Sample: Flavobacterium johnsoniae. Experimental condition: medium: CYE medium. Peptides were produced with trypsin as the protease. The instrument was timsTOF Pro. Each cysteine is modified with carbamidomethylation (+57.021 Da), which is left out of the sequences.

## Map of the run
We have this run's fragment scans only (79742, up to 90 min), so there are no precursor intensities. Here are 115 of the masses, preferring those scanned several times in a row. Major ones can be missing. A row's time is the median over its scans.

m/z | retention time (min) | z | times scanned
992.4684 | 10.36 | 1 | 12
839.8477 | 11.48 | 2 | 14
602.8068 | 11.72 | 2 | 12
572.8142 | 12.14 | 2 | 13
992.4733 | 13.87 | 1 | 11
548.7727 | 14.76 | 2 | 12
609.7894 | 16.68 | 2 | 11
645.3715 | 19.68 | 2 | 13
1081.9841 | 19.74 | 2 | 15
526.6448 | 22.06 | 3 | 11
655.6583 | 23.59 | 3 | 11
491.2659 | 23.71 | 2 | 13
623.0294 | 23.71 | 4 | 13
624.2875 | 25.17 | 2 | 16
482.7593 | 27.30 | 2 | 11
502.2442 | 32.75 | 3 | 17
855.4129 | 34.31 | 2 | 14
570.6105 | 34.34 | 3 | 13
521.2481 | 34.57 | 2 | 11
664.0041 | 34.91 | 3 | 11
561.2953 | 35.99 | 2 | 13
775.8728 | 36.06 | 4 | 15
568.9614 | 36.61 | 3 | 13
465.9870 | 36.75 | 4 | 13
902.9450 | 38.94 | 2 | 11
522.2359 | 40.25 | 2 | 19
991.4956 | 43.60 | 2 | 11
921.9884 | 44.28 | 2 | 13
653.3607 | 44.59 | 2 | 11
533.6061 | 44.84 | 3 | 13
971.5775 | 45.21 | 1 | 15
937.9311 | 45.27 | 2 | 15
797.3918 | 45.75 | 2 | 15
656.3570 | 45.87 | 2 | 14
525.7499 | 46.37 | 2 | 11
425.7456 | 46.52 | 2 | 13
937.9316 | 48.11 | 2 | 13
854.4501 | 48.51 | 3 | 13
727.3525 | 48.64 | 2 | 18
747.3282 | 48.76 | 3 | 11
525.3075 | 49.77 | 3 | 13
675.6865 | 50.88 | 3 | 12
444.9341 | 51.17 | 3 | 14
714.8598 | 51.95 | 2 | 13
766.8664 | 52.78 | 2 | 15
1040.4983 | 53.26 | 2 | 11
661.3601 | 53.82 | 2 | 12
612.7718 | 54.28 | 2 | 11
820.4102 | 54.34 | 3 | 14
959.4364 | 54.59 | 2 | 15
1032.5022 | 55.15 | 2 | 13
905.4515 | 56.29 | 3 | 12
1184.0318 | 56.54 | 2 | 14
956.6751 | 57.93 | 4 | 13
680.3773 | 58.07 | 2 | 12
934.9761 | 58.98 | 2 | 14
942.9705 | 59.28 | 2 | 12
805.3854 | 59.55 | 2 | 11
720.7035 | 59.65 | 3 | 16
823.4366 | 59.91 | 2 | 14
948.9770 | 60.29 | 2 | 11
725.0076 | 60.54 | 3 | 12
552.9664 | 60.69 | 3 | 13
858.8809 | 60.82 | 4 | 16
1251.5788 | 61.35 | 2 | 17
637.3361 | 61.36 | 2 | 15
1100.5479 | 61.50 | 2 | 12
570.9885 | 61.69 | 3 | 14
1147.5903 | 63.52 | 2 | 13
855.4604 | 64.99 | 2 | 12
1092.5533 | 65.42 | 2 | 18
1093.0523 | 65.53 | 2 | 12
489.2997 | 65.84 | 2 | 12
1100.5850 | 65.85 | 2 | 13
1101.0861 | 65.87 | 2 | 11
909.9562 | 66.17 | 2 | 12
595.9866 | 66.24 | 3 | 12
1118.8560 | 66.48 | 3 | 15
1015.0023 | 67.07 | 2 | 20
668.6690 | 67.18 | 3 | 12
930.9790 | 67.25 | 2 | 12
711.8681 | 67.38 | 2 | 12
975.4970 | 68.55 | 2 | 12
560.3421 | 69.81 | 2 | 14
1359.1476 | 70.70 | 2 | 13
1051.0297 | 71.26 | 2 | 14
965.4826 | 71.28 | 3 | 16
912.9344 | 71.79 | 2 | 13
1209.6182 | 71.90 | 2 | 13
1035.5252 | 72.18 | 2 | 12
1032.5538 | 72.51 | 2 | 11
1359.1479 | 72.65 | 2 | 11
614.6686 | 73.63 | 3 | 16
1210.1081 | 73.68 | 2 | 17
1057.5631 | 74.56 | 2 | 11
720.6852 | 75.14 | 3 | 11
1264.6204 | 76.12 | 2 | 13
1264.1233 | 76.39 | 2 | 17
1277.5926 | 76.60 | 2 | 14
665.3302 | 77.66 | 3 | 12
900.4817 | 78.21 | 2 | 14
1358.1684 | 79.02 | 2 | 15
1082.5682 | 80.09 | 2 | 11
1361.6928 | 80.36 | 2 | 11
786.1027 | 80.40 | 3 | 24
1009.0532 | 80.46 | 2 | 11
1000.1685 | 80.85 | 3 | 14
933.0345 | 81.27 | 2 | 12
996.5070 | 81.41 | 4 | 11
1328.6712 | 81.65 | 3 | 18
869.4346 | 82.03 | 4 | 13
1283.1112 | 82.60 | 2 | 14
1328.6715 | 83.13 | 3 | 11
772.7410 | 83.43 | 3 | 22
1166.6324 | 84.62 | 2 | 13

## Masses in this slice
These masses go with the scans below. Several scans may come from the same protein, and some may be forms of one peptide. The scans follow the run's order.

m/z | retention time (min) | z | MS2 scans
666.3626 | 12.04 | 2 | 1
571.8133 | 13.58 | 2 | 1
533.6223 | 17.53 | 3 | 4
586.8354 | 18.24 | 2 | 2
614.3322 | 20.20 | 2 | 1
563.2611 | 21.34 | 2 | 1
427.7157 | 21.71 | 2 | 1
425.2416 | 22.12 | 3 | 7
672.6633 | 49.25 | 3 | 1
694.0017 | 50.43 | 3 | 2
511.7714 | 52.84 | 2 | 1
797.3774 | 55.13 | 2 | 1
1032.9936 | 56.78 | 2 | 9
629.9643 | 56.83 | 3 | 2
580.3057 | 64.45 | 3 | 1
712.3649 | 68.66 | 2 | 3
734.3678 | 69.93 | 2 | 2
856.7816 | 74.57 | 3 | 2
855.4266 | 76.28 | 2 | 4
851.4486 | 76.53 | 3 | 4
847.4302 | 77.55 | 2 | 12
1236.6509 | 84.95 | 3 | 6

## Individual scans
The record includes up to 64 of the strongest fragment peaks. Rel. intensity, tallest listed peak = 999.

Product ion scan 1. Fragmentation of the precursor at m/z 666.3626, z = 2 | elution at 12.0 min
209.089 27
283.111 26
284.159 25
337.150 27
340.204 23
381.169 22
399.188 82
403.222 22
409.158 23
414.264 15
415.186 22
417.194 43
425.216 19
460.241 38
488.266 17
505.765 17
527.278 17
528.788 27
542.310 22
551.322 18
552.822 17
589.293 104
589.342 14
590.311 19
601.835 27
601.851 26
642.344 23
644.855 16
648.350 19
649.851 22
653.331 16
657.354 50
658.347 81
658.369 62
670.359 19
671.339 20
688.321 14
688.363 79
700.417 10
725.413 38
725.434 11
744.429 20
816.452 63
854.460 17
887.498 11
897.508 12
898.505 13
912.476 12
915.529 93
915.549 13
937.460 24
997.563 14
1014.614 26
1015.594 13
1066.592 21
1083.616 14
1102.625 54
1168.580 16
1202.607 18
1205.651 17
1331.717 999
Peak labels: 403.22 is y3 +QQK; 589.29 is y5 +EG; 688.36 is y6 +V; 816.45 is y7 +K; 915.53 is y8 +V; 1014.61 is y9 +V; 551.32 is y10++ +S; 601.84 is y11++ +T; 417.19 is b4; 670.36 is y6-H2O; 671.34 is y6-NH3; 897.51 is y8-H2O; 898.51 is y8-NH3; 997.56 is y9-NH3; 1083.62 is y10-H2O; 542.31 is y10-H2O++; 399.19 is b4-H2O; 725.41 is b7-H2O; 854.46 is b8-H2O; 912.48 is b9-NH3; 1168.58 is b11-NH3; 657.35 is parent-H2O++; 1331.72 is parent
Possible sequences:
* ETSVVKVEGQQK, 99%
Source protein: SusC-like TonB-dependent receptor (Fjoh_4814, A5FAF5)

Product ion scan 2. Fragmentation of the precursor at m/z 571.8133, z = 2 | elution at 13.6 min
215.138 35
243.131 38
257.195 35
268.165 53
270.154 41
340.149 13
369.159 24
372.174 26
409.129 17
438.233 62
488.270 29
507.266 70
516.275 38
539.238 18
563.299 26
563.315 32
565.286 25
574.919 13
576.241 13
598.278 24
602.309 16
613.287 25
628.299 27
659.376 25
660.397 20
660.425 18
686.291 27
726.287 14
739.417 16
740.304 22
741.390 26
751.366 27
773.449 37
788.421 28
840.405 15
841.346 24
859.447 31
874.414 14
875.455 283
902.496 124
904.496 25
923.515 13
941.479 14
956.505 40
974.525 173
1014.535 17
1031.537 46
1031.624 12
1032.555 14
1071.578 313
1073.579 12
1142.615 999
Peak labels: 659.38 is y5; 788.42 is y6 +E; 875.46 is y7 +S; 438.23 is y7++; 974.53 is y8 +V; 1071.58 is y9 +P; 268.17 is b3 +APV; 598.28 is b6 +SEN; 840.41 is b8 +EL; 956.51 is y8-H2O; 563.30 is parent-NH3++; 1142.62 is parent
Possible sequences:
* APVSENELKR, 99%
Source protein: Peptidase families S8 and S53, subtilisin, kexin, sedolisin (Fjoh_1190, A5FKP7)

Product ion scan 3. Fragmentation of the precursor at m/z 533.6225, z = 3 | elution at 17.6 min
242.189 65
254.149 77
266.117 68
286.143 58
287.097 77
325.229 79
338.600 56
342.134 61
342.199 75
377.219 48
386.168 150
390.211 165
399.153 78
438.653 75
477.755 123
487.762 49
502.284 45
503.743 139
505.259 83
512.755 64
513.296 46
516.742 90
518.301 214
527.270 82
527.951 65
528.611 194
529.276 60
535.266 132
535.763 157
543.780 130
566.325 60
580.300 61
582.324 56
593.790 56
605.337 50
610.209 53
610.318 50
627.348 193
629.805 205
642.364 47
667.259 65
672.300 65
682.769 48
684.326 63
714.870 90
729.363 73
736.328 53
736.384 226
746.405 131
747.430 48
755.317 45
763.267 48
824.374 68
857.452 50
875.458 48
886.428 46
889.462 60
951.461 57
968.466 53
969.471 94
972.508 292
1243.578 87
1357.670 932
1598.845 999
Peak labels: 390.21 is y3 +NTR; 518.30 is y4 +K; 746.41 is y6 +DI; 875.46 is y7 +E; 972.51 is y8 +P; 543.78 is y9++ +N; 629.81 is y11++ +GD; 1357.67 is y12 +V; 242.19 is b2 +KI; 513.30 is b5 +VGD; 627.35 is b6 +N; 968.47 is b9 +PED; 605.34 is b11++ +IK; 857.45 is y7-H2O; 477.76 is y8-H2O++; 535.27 is y9-NH3++; 610.32 is b6-NH3; 527.95 is parent-NH3+++; 1598.85 is parent; 287.10 is GDN internal; 386.17 is VGDN internal; 535.76 is y9-NH3++ M+1
Possible sequences:
* KIVGDNPEDIKNTR, 99%
Source protein: Peptidase families S8 and S53, subtilisin, kexin, sedolisin (Fjoh_1190, A5FKP7)

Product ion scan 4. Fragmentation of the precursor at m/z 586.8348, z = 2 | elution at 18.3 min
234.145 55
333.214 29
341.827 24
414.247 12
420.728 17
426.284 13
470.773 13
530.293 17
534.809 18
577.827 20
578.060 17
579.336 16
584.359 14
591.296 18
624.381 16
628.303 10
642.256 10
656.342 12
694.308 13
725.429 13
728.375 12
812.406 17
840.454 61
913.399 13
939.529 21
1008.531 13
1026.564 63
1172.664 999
Peak labels: 234.15 is y2 +SK; 333.21 is y3 +V; 530.29 is y10++; 414.25 is b4; 624.38 is b6 +PL; 725.43 is b7 +T; 840.45 is b8 +D; 420.73 is b8++; 939.53 is b9 +V; 1026.56 is b10 +S; 1008.53 is b10-H2O; 577.83 is parent-H2O++; 1172.66 is parent
Possible sequences:
* IGSRPLTDVSK, 99%
Source protein: SusC-like TonB-dependent receptor (Fjoh_4814, A5FAF5)

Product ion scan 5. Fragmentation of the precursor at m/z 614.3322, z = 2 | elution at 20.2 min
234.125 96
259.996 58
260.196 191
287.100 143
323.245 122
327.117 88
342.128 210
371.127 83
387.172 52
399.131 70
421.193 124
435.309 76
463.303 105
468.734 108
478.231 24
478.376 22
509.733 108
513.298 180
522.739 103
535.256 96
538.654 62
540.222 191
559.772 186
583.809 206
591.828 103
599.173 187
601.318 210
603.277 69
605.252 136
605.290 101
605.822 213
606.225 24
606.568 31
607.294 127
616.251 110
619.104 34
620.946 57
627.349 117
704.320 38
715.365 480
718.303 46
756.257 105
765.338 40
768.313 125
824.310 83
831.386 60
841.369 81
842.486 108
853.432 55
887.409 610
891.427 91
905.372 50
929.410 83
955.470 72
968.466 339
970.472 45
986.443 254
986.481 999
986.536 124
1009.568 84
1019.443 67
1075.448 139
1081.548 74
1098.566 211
Against scan 3, the neutral mass is about 371.20 Da lighter. Shared peaks include scan 3's b5, b6 and b9. Moved by the same mass: that scan's y8 to 601.32 (y5 here), y12 to 986.48 (y9 here).
Peak labels: 260.20 is y2 +IK; 601.32 is y5 +PED; 715.37 is y6 +N; 887.41 is y8 +GD; 986.48 is y9 +V; 513.30 is b5; 627.35 is b6 +N; 853.43 is b8 +PE; 968.47 is b9 +D; 1081.55 is b10 +I; 323.25 is b3-H2O; 605.82 is parent-NH3++; 287.10 is GDN internal; 342.13 is PED internal
Possible sequences:
* KIVGDNPEDIK, 99%
Source protein: Peptidase families S8 and S53, subtilisin, kexin, sedolisin (Fjoh_1190, A5FKP7)

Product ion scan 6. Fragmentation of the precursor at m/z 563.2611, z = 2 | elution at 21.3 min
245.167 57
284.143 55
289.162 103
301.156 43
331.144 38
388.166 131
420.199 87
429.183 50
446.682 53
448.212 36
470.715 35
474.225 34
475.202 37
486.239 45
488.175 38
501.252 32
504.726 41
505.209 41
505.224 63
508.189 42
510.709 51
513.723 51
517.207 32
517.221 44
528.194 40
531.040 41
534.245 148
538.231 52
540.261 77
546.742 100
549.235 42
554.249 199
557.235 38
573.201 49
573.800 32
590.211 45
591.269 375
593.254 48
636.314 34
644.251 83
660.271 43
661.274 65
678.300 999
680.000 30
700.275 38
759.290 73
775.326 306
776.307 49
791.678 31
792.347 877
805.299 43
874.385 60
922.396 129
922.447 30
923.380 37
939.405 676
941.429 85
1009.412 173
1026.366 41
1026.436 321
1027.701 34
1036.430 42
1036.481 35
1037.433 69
Peak labels: 289.16 is y2 +NR; 420.20 is y3 +M; 534.25 is y4 +N; 591.27 is y5 +G; 678.30 is y6 +S; 792.35 is y7 +N; 939.41 is y8 +F; 1026.44 is y9 +S; 513.72 is y9++; 448.21 is b4; 517.22 is y4-NH3; 661.27 is y6-NH3; 331.14 is y6-NH3++; 775.33 is y7-NH3; 388.17 is y7-NH3++; 922.40 is y8-NH3; 1009.41 is y9-NH3; 504.73 is y9-H2O++; 505.21 is y9-NH3++; 554.25 is parent-H2O++
Possible sequences:
* VSFNSGNMNR, 99%
Source protein: SusC-like TonB-dependent receptor (Fjoh_4814, A5FAF5)

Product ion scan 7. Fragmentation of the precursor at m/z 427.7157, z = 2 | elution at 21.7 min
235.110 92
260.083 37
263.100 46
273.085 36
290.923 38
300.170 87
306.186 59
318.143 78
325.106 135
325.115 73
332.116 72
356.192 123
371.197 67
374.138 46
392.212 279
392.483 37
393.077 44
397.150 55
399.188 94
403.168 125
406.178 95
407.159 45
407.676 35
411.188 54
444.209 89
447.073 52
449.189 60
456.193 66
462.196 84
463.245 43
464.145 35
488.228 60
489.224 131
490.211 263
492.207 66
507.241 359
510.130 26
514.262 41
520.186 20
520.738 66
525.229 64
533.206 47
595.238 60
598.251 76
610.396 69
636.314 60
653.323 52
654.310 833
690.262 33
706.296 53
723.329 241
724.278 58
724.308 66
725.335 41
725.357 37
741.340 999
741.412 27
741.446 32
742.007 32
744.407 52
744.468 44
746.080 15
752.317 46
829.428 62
Peak labels: 654.31 is y5; 741.34 is y6 +S; 444.21 is b4; 723.33 is y6-H2O; 724.31 is y6-NH3
Possible sequences:
* ISNETYK, 40%
* something else, 60%
Source protein: Electron transport protein SCO1/SenC (Fjoh_1663, A5FJC0), if the peptide is right

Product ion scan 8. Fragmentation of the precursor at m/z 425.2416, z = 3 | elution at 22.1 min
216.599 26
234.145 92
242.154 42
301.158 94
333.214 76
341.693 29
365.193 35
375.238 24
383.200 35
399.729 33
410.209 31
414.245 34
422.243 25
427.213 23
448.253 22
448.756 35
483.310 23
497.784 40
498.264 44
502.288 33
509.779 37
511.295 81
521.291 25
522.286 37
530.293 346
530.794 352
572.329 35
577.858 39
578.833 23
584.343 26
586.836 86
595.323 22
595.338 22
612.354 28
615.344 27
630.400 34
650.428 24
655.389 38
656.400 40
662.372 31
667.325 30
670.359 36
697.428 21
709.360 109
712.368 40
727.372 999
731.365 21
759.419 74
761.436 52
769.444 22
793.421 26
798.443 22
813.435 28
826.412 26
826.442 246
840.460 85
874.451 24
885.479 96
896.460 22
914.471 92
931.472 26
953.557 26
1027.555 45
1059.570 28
Compared with scan 4, the neutral mass is about 101.05 Da heavier. The peaks in common include scan 4's y2, y3 and y10++.
Peak labels: 234.15 is y2 +SK; 333.21 is y3 +V; 662.37 is y6 +LTD; 759.42 is y7 +P; 1059.57 is y10 +GSR; 530.29 is y10++; 586.84 is y11++ +I; 612.35 is b6; 521.29 is y10-H2O++; 498.26 is b5-NH3; 595.32 is b6-NH3; 530.79 is y10++ M+1
Possible sequences:
* TIGSRPLTDVSK, 99%
Source protein: SusC-like TonB-dependent receptor (Fjoh_4814, A5FAF5)

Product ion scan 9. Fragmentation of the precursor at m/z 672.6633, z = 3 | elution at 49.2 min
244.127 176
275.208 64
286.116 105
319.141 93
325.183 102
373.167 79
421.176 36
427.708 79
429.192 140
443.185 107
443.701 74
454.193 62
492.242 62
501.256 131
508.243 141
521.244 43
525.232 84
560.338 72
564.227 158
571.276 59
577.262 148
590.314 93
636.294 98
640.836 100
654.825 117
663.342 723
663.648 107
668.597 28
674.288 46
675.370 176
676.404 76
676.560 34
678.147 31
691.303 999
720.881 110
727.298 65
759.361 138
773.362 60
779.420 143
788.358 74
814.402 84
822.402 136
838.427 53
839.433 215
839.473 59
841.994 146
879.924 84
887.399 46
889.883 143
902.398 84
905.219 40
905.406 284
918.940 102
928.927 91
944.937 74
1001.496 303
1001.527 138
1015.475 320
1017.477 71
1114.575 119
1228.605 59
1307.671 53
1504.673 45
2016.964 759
Peak labels: 275.21 is y2 +KK; 560.34 is y5 +GLD; 675.37 is y6 +D; 838.43 is y7 +Y; 1001.50 is y8 +Y; 501.26 is y8++; 1114.58 is y9 +I; 1228.61 is y10 +N; 663.34 is y11++ +P; 822.40 is y14++ +FGN; 244.13 is b2 +KD; 373.17 is b3 +E; 577.26 is b5 +FG; 691.30 is b6 +N; 788.36 is b7 +P; 902.40 is b8 +N; 1015.48 is b9 +I; 508.24 is b9++; 492.24 is y8-H2O++; 1307.67 is y11-H2O; 654.83 is y11-NH3++; 674.29 is b6-NH3; 443.19 is b8-NH3++; 319.14 is FGN internal; 325.18 is PNI internal
Possible sequences:
* KDEFGNPNIYYDGLDKK, 99%
Source protein: Electron transport protein SCO1/SenC (Fjoh_1663, A5FJC0)

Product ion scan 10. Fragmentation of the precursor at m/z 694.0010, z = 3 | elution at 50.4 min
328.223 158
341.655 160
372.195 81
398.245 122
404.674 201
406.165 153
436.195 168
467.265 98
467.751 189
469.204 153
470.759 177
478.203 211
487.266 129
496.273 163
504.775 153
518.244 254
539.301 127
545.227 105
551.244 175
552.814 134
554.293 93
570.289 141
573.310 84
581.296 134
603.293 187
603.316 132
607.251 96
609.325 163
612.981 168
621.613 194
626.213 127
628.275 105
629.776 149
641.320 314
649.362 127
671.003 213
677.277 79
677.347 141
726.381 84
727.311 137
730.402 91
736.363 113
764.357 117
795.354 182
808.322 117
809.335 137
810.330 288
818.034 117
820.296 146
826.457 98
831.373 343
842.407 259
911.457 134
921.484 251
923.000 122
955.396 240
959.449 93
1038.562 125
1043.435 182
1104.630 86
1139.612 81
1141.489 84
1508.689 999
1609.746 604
Peak labels: 436.20 is y3 +M(ox)NR; 607.25 is y5 +GN; 808.32 is y7 +NS; 404.67 is y7++; 955.40 is y8 +F; 478.20 is y8++; 1141.49 is y10 +VS; 628.28 is y11++ +N; 1508.69 is y14 +PGV; 1609.75 is y15 +T; 726.38 is b8; 1038.56 is b11 +VNV; 372.20 is y3-CH4SO; 677.28 is y6-NH3; 469.20 is y8-H2O++; 554.29 is b6-H2O; 921.48 is b10-H2O
Possible sequences:
* ALQGTTPGVNVSFNSGNM(ox)NR, 99%
Source protein: SusC-like TonB-dependent receptor (Fjoh_4814, A5FAF5)

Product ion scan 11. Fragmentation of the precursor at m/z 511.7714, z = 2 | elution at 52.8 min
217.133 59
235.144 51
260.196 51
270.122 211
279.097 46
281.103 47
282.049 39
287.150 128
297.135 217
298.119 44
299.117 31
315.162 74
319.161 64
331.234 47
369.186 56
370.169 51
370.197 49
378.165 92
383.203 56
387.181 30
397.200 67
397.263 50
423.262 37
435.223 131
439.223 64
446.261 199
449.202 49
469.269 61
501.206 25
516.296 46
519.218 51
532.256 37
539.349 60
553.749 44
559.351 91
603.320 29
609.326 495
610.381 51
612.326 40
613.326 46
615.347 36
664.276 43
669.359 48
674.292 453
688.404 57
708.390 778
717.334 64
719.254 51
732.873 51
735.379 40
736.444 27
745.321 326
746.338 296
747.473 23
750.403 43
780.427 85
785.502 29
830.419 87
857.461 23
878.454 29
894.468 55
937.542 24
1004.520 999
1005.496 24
Peak labels: 260.20 is y2 +IK; 331.23 is y3 +A; 446.26 is y4 +D; 609.33 is y5 +Y; 708.39 is y6 +V; 894.47 is y7 +W; 439.22 is y7-NH3++; 297.14 is b2-H2O; 298.12 is b2-NH3; 674.29 is b5-H2O; 745.32 is b6-H2O; 287.15 is a2; 279.10 is YD internal; 378.17 is VYD internal; 449.20 is VYDA internal
Possible sequences:
* QWVYDAIK, 99%
Source protein: Peptidase families S8 and S53, subtilisin, kexin, sedolisin (Fjoh_1190, A5FKP7)

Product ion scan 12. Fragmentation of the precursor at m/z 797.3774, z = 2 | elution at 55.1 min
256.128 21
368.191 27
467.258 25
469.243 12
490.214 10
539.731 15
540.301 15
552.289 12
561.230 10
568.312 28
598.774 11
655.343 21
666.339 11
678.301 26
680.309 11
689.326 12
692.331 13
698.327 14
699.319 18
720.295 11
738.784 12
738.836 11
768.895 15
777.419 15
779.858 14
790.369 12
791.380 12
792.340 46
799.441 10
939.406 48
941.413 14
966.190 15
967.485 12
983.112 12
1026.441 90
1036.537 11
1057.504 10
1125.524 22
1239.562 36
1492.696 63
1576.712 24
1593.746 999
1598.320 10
Compared with scan 6, this peptide measures about 468.23 Da heavier. Shared peaks include that scan's y6, y7, y8 and y9.
Peak labels: 678.30 is y6; 792.34 is y7 +N; 939.41 is y8 +F; 1026.44 is y9 +S; 1125.52 is y10 +V; 1239.56 is y11 +N; 698.33 is y13++ +GV; 1492.70 is y14 +P; 256.13 is b3 +TPG; 469.24 is b5 +VN; 568.31 is b6 +V; 655.34 is b7 +S; 689.33 is y13-H2O++; 1593.75 is parent; 368.19 is PGVN internal
Possible sequences:
* TPGVNVSFNSGNMNR, 99%
Source protein: SusC-like TonB-dependent receptor (Fjoh_4814, A5FAF5)

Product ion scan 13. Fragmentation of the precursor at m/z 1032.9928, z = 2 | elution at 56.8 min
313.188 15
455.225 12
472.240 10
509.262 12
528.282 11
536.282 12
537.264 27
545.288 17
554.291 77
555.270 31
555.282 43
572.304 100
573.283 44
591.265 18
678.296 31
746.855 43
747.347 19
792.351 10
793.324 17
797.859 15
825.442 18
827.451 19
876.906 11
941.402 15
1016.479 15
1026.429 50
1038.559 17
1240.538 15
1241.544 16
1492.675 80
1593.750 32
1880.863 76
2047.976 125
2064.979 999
Peak labels: 591.27 is y5; 678.30 is y6 +S; 793.32 is y7 +N(deam); 1240.54 is y11; 747.35 is y14++ +PGV; 797.86 is y15++ +T; 876.91 is y17++ +GT; 1880.86 is y18 +Q; 313.19 is b3 +ALQ; 572.30 is b6 +GTT; 825.44 is b9 +PGV; 1038.56 is b11 +NV; 554.29 is b6-H2O; 555.28 is b6-NH3; 2064.98 is parent; 1241.54 is y11 M+1
Possible sequences:
* ALQGTTPGVNVSFN(deam)SGNMNR, 55%
* ALQGTTPGVNVSFNSGNMNR at M+1, 20%
* ALQGTTPGVN(deam)VSFNSGNMNR, 15%
Source protein: SusC-like TonB-dependent receptor (Fjoh_4814, A5FAF5)

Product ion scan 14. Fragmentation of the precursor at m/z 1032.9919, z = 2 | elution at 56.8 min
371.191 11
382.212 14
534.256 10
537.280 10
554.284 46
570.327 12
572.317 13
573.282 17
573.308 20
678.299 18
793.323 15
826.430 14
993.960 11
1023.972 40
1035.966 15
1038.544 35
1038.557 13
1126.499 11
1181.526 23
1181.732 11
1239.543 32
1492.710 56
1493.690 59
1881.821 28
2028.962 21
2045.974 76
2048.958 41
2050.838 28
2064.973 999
Compared with scan 10, the neutral mass is about 15.01 Da lighter. Recurring here: scan 10's b11. Moved by the same mass: scan 10's y7 to 793.32, y10 to 1126.50, y14 to 1493.69.
Peak labels: 678.30 is y6; 793.32 is y7 +N(deam); 1126.50 is y10 +VSF; 1493.69 is y14; 1038.56 is b11; 554.28 is b6-H2O; 1023.97 is parent-H2O++; 2064.97 is parent
Possible sequences:
* ALQGTTPGVNVSFN(deam)SGNMNR, 55%
* ALQ(deam)GTTPGVNVSFNSGNMNR, 25%
* something else, 20%
Source protein: SusC-like TonB-dependent receptor (Fjoh_4814, A5FAF5), if the peptide is right

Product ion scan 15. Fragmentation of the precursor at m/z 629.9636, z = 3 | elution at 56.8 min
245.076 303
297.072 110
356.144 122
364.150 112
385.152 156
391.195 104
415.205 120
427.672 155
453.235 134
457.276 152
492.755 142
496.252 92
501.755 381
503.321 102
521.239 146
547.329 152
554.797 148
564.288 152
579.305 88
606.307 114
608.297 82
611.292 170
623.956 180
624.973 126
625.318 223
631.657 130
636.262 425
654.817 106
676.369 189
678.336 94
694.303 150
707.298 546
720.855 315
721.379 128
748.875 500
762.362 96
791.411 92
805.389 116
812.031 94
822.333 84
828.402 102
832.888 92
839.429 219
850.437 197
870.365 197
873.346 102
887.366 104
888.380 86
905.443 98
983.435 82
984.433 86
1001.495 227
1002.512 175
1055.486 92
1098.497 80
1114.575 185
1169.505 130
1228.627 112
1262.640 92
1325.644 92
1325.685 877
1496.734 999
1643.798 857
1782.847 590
Against scan 9, this peptide measures about 128.10 Da lighter. The peaks in common include scan 9's y8, y9 and y10. Moved by the same mass: that scan's b3 to 245.08 (b2 here).
Peak labels: 503.32 is y4; 1001.50 is y8; 1114.58 is y9 +I; 1228.63 is y10 +N; 1325.69 is y11 +P; 1496.73 is y13 +GN; 748.88 is y13++; 1643.80 is y14 +F; 245.08 is b2 +DE; 606.31 is y10-NH3++; 654.82 is y11-NH3++; 870.37 is b8-NH3; 364.15 is a3; 623.96 is parent-H2O+++; 391.20 is NIY internal
Possible sequences:
* DEFGNPNIYYDGLDKK, 90%
Source protein: Electron transport protein SCO1/SenC (Fjoh_1663, A5FJC0)

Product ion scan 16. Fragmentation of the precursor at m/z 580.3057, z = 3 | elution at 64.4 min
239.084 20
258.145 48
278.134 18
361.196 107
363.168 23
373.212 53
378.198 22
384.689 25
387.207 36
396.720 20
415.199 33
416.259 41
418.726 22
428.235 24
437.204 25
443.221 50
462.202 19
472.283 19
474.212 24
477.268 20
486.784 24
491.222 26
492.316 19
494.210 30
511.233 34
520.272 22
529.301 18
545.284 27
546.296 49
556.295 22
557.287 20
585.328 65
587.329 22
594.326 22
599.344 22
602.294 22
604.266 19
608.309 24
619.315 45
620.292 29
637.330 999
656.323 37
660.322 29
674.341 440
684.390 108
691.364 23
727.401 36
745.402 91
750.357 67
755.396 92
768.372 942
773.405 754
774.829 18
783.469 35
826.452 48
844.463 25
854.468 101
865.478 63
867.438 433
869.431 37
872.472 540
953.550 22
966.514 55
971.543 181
Peak labels: 637.33 is y6; 768.37 is y7 +M; 384.69 is y7++; 867.44 is y8 +V; 966.51 is y9 +V; 674.34 is b6; 773.41 is b7 +V; 387.21 is b7++; 872.47 is b8 +V; 971.54 is b9 +V; 258.15 is y2-NH3; 619.32 is y6-H2O; 750.36 is y7-H2O; 656.32 is b6-H2O; 755.40 is b7-H2O; 378.20 is b7-H2O++; 854.47 is b8-H2O; 477.27 is b9-H2O++; 363.17 is GFAS internal
Possible sequences:
* TSKLDEVVVMGFASQK, 90%
Source protein: SusC-like TonB-dependent receptor (Fjoh_4814, A5FAF5)

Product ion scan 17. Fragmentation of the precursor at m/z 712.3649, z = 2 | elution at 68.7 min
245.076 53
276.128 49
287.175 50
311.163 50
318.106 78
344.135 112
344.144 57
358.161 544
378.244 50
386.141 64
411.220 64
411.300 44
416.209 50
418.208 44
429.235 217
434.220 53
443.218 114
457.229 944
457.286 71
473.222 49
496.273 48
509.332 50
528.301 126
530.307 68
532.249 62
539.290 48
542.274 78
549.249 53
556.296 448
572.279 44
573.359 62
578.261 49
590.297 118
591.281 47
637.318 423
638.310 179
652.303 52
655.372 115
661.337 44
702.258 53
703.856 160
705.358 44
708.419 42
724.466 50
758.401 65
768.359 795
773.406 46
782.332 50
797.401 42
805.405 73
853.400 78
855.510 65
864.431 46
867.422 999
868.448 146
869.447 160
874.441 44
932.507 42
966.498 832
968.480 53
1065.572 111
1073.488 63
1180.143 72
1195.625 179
Peak labels: 637.32 is y6; 768.36 is y7 +M; 434.22 is y8++ +V; 966.50 is y9 +V; 1065.57 is y10 +V; 358.16 is b3 +LDE; 457.23 is b4 +V; 556.30 is b5 +V; 655.37 is b6 +V; 416.21 is y4-NH3; 429.24 is a4; 528.30 is a5; 245.08 is DE internal; 344.14 is DEV internal
Possible sequences:
* LDEVVVMGFASQK at M+1, 90%
Source protein: SusC-like TonB-dependent receptor (Fjoh_4814, A5FAF5)

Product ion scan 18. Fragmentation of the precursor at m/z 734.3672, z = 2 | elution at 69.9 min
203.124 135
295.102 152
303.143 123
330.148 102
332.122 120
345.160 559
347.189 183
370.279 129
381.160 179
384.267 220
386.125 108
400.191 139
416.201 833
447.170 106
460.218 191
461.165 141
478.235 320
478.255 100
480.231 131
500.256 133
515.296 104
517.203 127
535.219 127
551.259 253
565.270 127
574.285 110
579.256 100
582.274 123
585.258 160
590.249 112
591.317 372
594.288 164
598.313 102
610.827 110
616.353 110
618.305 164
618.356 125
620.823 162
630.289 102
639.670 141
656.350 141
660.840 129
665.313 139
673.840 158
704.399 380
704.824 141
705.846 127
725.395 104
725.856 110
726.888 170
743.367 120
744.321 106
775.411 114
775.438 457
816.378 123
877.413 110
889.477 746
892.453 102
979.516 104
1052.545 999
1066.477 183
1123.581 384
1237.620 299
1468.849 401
Peak labels: 347.19 is y3 +AEK; 478.24 is y4 +M; 591.32 is y5 +L; 704.40 is y6 +L; 775.44 is y7 +A; 889.48 is y8 +N; 1052.55 is y9 +Y; 1123.58 is y10 +A; 1237.62 is y11 +N; 345.16 is b3 +MVN; 416.20 is b4 +A; 579.26 is b5 +Y; 877.41 is b8 +NAL; 460.22 is y4-H2O; 574.29 is y5-NH3; 203.12 is a2; 725.86 is parent-NH3++
Possible sequences:
* MVNAYNALLMAEK, 99%
Source protein: Peptidase families S8 and S53, subtilisin, kexin, sedolisin (Fjoh_1190, A5FKP7)

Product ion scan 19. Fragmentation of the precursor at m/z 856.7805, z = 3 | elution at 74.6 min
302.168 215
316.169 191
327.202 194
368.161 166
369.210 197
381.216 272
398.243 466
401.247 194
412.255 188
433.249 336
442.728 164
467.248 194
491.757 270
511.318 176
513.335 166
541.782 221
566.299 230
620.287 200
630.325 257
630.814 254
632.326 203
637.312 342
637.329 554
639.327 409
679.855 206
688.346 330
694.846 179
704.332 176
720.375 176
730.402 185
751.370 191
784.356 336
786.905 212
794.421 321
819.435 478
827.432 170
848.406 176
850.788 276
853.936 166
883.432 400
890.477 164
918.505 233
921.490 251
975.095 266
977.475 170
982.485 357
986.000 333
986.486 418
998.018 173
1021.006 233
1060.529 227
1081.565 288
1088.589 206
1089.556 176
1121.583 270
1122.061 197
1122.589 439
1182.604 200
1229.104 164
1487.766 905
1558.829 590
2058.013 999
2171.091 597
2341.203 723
Peak labels: 433.25 is y4; 637.33 is y6 +GF; 784.36 is y7 +M(ox); 883.43 is y8 +V; 982.49 is y9 +V; 491.76 is y9++; 1081.57 is y10 +V; 827.43 is y15++; 986.00 is y18++ +EST; 2058.01 is y19 +S; 2171.09 is y20 +L; 1121.58 is y21++ +A; 2341.20 is y22 +V; 327.20 is b3 +INV; 398.24 is b4 +A; 511.32 is b5 +L; 679.86 is b13++; 1487.77 is b14 +E; 819.44 is y8-CH4SO; 918.51 is y9-CH4SO; 977.48 is y18-NH3++; 1021.01 is y19-NH3++; 381.22 is b4-NH3; 986.49 is b19-NH3++; 850.79 is parent-H2O+++
Possible sequences:
* INVALSESTSKLDEVVVM(ox)GFASQK, 99%
Source protein: SusC-like TonB-dependent receptor (Fjoh_4814, A5FAF5)

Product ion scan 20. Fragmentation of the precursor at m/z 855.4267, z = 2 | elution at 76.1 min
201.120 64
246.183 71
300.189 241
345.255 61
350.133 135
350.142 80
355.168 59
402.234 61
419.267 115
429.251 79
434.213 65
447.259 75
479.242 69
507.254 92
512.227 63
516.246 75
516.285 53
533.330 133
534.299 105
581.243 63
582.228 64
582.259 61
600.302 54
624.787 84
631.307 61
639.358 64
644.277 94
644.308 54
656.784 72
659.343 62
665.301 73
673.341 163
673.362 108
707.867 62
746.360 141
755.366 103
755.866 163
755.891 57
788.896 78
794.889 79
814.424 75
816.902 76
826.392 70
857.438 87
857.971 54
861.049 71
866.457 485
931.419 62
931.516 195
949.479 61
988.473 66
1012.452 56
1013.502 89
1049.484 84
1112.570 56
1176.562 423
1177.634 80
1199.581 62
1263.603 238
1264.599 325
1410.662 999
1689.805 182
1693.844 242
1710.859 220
Peak labels: 246.18 is y2 +VK; 345.26 is y3 +V; 533.33 is y5 +TS; 866.46 is y8 +GFE; 1013.50 is y9 +M(ox); 507.25 is y9++; 1176.56 is y10 +Y; 1263.60 is y11 +S; 1410.66 is y12 +F; 755.37 is y13++ +V; 201.12 is b2 +SL; 300.19 is b3 +V; 447.26 is b4 +F; 534.30 is b5 +S; 1112.57 is y10-CH4SO; 746.36 is y13-H2O++; 429.25 is b4-H2O; 516.29 is b5-H2O; 826.39 is b7-H2O; 419.27 is a4; 755.87 is y13++ M+1; 1264.60 is y11 M+1
Possible sequences:
* SLVFSYM(ox)GFETSVVK, 99%
Source protein: SusC-like TonB-dependent receptor (Fjoh_4814, A5FAF5)

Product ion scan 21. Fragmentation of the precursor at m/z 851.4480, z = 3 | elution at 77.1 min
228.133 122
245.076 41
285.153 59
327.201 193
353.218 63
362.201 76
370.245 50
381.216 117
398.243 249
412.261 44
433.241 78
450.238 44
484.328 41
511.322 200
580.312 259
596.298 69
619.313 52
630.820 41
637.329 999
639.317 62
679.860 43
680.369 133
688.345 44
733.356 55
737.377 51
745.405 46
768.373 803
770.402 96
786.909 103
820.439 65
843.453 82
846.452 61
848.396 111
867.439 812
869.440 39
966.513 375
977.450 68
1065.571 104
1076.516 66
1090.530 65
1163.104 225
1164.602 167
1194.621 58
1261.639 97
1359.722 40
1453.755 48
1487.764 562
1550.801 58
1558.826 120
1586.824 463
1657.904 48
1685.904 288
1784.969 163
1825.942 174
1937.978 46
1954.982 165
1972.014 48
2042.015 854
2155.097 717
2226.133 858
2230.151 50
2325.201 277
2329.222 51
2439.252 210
Compared with scan 19, this peptide measures about 16.00 Da lighter. The peaks in common include that scan's b3, b4, b5, b13++, b14, y4 and y6. Shifted by that mass: scan 19's y7 to 768.37, y8 to 867.44, y10 to 1065.57, y19 to 2042.02, y20 to 2155.10.
Peak labels: 362.20 is y3 +SQK; 433.24 is y4 +A; 580.31 is y5 +F; 637.33 is y6 +G; 768.37 is y7 +M; 867.44 is y8 +V; 966.51 is y9 +V; 1065.57 is y10 +V; 1194.62 is y11 +E; 1550.80 is y14 +KLD; 1825.94 is y17 +STS; 1954.98 is y18 +E; 2042.02 is y19 +S; 2155.10 is y20 +L; 2226.13 is y21 +A; 2325.20 is y22 +V; 1163.10 is y22++; 2439.25 is y23 +N; 228.13 is b2 +IN; 327.20 is b3 +V; 398.24 is b4 +A; 511.32 is b5 +L; 679.86 is b13++; 1487.76 is b14 +E; 1586.82 is b15 +V; 1685.90 is b16 +V; 843.45 is b16++; 1784.97 is b17 +V; 619.31 is y6-H2O; 1937.98 is y18-NH3; 381.22 is b4-NH3; 370.25 is a4; 1558.83 is a15; 1657.90 is a16; 245.08 is DE internal
Possible sequences:
* INVALSESTSKLDEVVVMGFASQK, 99%
Source protein: SusC-like TonB-dependent receptor (Fjoh_4814, A5FAF5)

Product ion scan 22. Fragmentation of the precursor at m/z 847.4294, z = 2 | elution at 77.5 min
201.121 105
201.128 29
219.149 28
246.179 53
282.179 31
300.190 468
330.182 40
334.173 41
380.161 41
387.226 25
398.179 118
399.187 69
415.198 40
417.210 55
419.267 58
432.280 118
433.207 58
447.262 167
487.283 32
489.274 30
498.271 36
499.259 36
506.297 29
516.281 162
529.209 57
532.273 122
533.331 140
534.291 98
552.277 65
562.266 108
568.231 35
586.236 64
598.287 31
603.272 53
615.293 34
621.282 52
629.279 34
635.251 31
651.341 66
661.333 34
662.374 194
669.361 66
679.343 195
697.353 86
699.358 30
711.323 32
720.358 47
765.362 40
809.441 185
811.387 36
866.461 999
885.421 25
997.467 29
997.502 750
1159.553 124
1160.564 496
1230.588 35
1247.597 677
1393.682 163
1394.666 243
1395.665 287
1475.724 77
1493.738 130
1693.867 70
Relative to scan 20, this peptide measures about 15.99 Da lighter. Recurring here: that scan's b2, b3, b4, b5, y2, y5 and y8. Shifted by that mass, divided by the ion's charge: that scan's y9 to 997.50, y9++ to 499.26, y10 to 1160.56, y11 to 1247.60, y12 to 1394.67.
Peak labels: 246.18 is y2 +VK; 432.28 is y4 +SV; 533.33 is y5 +T; 662.37 is y6 +E; 809.44 is y7 +F; 866.46 is y8 +G; 997.50 is y9 +M; 499.26 is y9++; 1160.56 is y10 +Y; 1247.60 is y11 +S; 1394.67 is y12 +F; 1493.74 is y13 +V; 201.12 is b2 +SL; 300.19 is b3 +V; 447.26 is b4 +F; 534.29 is b5 +S; 697.35 is b6 +Y; 885.42 is b8 +MG; 1230.59 is y11-NH3; 615.29 is y11-H2O++; 1475.72 is y13-H2O; 282.18 is b3-H2O; 516.28 is b5-H2O; 679.34 is b6-H2O; 419.27 is a4; 506.30 is a5; 669.36 is a6; 334.17 is VFS internal; 387.23 is TSVV internal; 529.21 is FSYM internal; 1395.67 is y12 M+1
Possible sequences:
* SLVFSYMGFETSVVK, 99%
Source protein: SusC-like TonB-dependent receptor (Fjoh_4814, A5FAF5)

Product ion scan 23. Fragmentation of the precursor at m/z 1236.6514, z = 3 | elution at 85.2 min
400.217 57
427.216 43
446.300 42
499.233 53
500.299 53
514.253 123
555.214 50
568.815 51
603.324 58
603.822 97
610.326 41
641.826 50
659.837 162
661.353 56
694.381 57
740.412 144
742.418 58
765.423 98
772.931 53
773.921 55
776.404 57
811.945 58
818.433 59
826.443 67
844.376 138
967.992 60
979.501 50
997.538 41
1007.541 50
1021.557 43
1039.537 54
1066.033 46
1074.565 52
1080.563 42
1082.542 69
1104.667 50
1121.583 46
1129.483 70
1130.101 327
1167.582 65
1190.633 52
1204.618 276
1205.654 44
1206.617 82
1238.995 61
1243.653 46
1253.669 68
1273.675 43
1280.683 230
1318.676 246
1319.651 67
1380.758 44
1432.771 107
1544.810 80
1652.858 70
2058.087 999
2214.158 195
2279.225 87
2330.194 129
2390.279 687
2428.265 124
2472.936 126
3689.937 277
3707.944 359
Peak labels: 446.30 is y4; 694.38 is y6 +TM(ox); 765.42 is y7 +A; 1204.62 is y11; 1318.68 is y12 +N; 659.84 is y12++; 1544.81 is y14 +LI; 772.93 is y14++; 2058.09 is y19; 2214.16 is y21 +GV; 2428.27 is y23 +VD; 1432.77 is y27++; 400.22 is b5; 514.25 is b6 +N; 844.38 is b10; 1167.58 is b13 +PLI; 1280.68 is b14 +L; 2390.28 is b25; 1205.65 is y23-H2O++; 3707.94 is parent; 427.22 is PTDL internal
Possible sequences:
* GAGTINGSDAPLILVDGVPTDLSLINPNDIATM(ox)SVLK, 90%
Source protein: SusC-like TonB-dependent receptor (Fjoh_4814, A5FAF5)

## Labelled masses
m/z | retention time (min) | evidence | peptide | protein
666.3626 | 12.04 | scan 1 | ETSVVKVEGQQK | SusC-like TonB-dependent receptor (A5FAF5)
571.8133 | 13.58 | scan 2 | APVSENELKR | Peptidase families S8 and S53, subtilisin, kexin, sedolisin (A5FKP7)
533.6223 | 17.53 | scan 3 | KIVGDNPEDIKNTR | Peptidase families S8 and S53, subtilisin, kexin, sedolisin (A5FKP7)
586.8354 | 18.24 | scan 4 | IGSRPLTDVSK | SusC-like TonB-dependent receptor (A5FAF5)
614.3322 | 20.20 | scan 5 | KIVGDNPEDIK | Peptidase families S8 and S53, subtilisin, kexin, sedolisin (A5FKP7)
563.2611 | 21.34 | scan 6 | VSFNSGNMNR | SusC-like TonB-dependent receptor (A5FAF5)
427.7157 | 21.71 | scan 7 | ISNETYK (only a guess) | Electron transport protein SCO1/SenC (A5FJC0), if the peptide is right
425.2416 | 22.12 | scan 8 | TIGSRPLTDVSK | SusC-like TonB-dependent receptor (A5FAF5)
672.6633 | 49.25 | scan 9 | KDEFGNPNIYYDGLDKK | Electron transport protein SCO1/SenC (A5FJC0)
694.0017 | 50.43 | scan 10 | ALQGTTPGVNVSFNSGNM(ox)NR | SusC-like TonB-dependent receptor (A5FAF5)
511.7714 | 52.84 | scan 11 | QWVYDAIK | Peptidase families S8 and S53, subtilisin, kexin, sedolisin (A5FKP7)
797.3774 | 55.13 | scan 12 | TPGVNVSFNSGNMNR | SusC-like TonB-dependent receptor (A5FAF5)
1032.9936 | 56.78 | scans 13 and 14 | ALQGTTPGVNVSFN(deam)SGNMNR (uncertain) | SusC-like TonB-dependent receptor (A5FAF5), if the peptide is right
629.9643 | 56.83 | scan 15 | DEFGNPNIYYDGLDKK | Electron transport protein SCO1/SenC (A5FJC0)
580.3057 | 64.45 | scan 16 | TSKLDEVVVMGFASQK | SusC-like TonB-dependent receptor (A5FAF5)
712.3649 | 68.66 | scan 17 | LDEVVVMGFASQK at M+1 | SusC-like TonB-dependent receptor (A5FAF5)
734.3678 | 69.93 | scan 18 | MVNAYNALLMAEK | Peptidase families S8 and S53, subtilisin, kexin, sedolisin (A5FKP7)
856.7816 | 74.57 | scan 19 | INVALSESTSKLDEVVVM(ox)GFASQK | SusC-like TonB-dependent receptor (A5FAF5)
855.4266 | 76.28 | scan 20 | SLVFSYM(ox)GFETSVVK | SusC-like TonB-dependent receptor (A5FAF5)
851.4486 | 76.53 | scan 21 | INVALSESTSKLDEVVVMGFASQK | SusC-like TonB-dependent receptor (A5FAF5)
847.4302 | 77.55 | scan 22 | SLVFSYMGFETSVVK | SusC-like TonB-dependent receptor (A5FAF5)
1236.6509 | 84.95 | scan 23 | GAGTINGSDAPLILVDGVPTDLSLINPNDIATM(ox)SVLK | SusC-like TonB-dependent receptor (A5FAF5)

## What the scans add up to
- Scans 1, 4, 6, 8, 10, 12, 13, 16, 17, 19, 20, 21, 22 and 23: 11 peptides of SusC-like TonB-dependent receptor (Fjoh_4814, A5FAF5). These scans cover residues 68-112, 128-159 and 167-203 of its 1095 residues. Scan 14 may belong here too.
- Scans 2, 3, 5, 11 and 18: 5 peptides of Peptidase families S8 and S53, subtilisin, kexin, sedolisin (Fjoh_1190, A5FKP7). These scans cover residues 45-54, 261-274, 361-368 and 528-540 of its 544 residues.
- Scans 9 and 15: 2 peptides of Electron transport protein SCO1/SenC (Fjoh_1663, A5FJC0). These scans cover residues 197-213 of its 228 residues. Scan 7 may belong here too.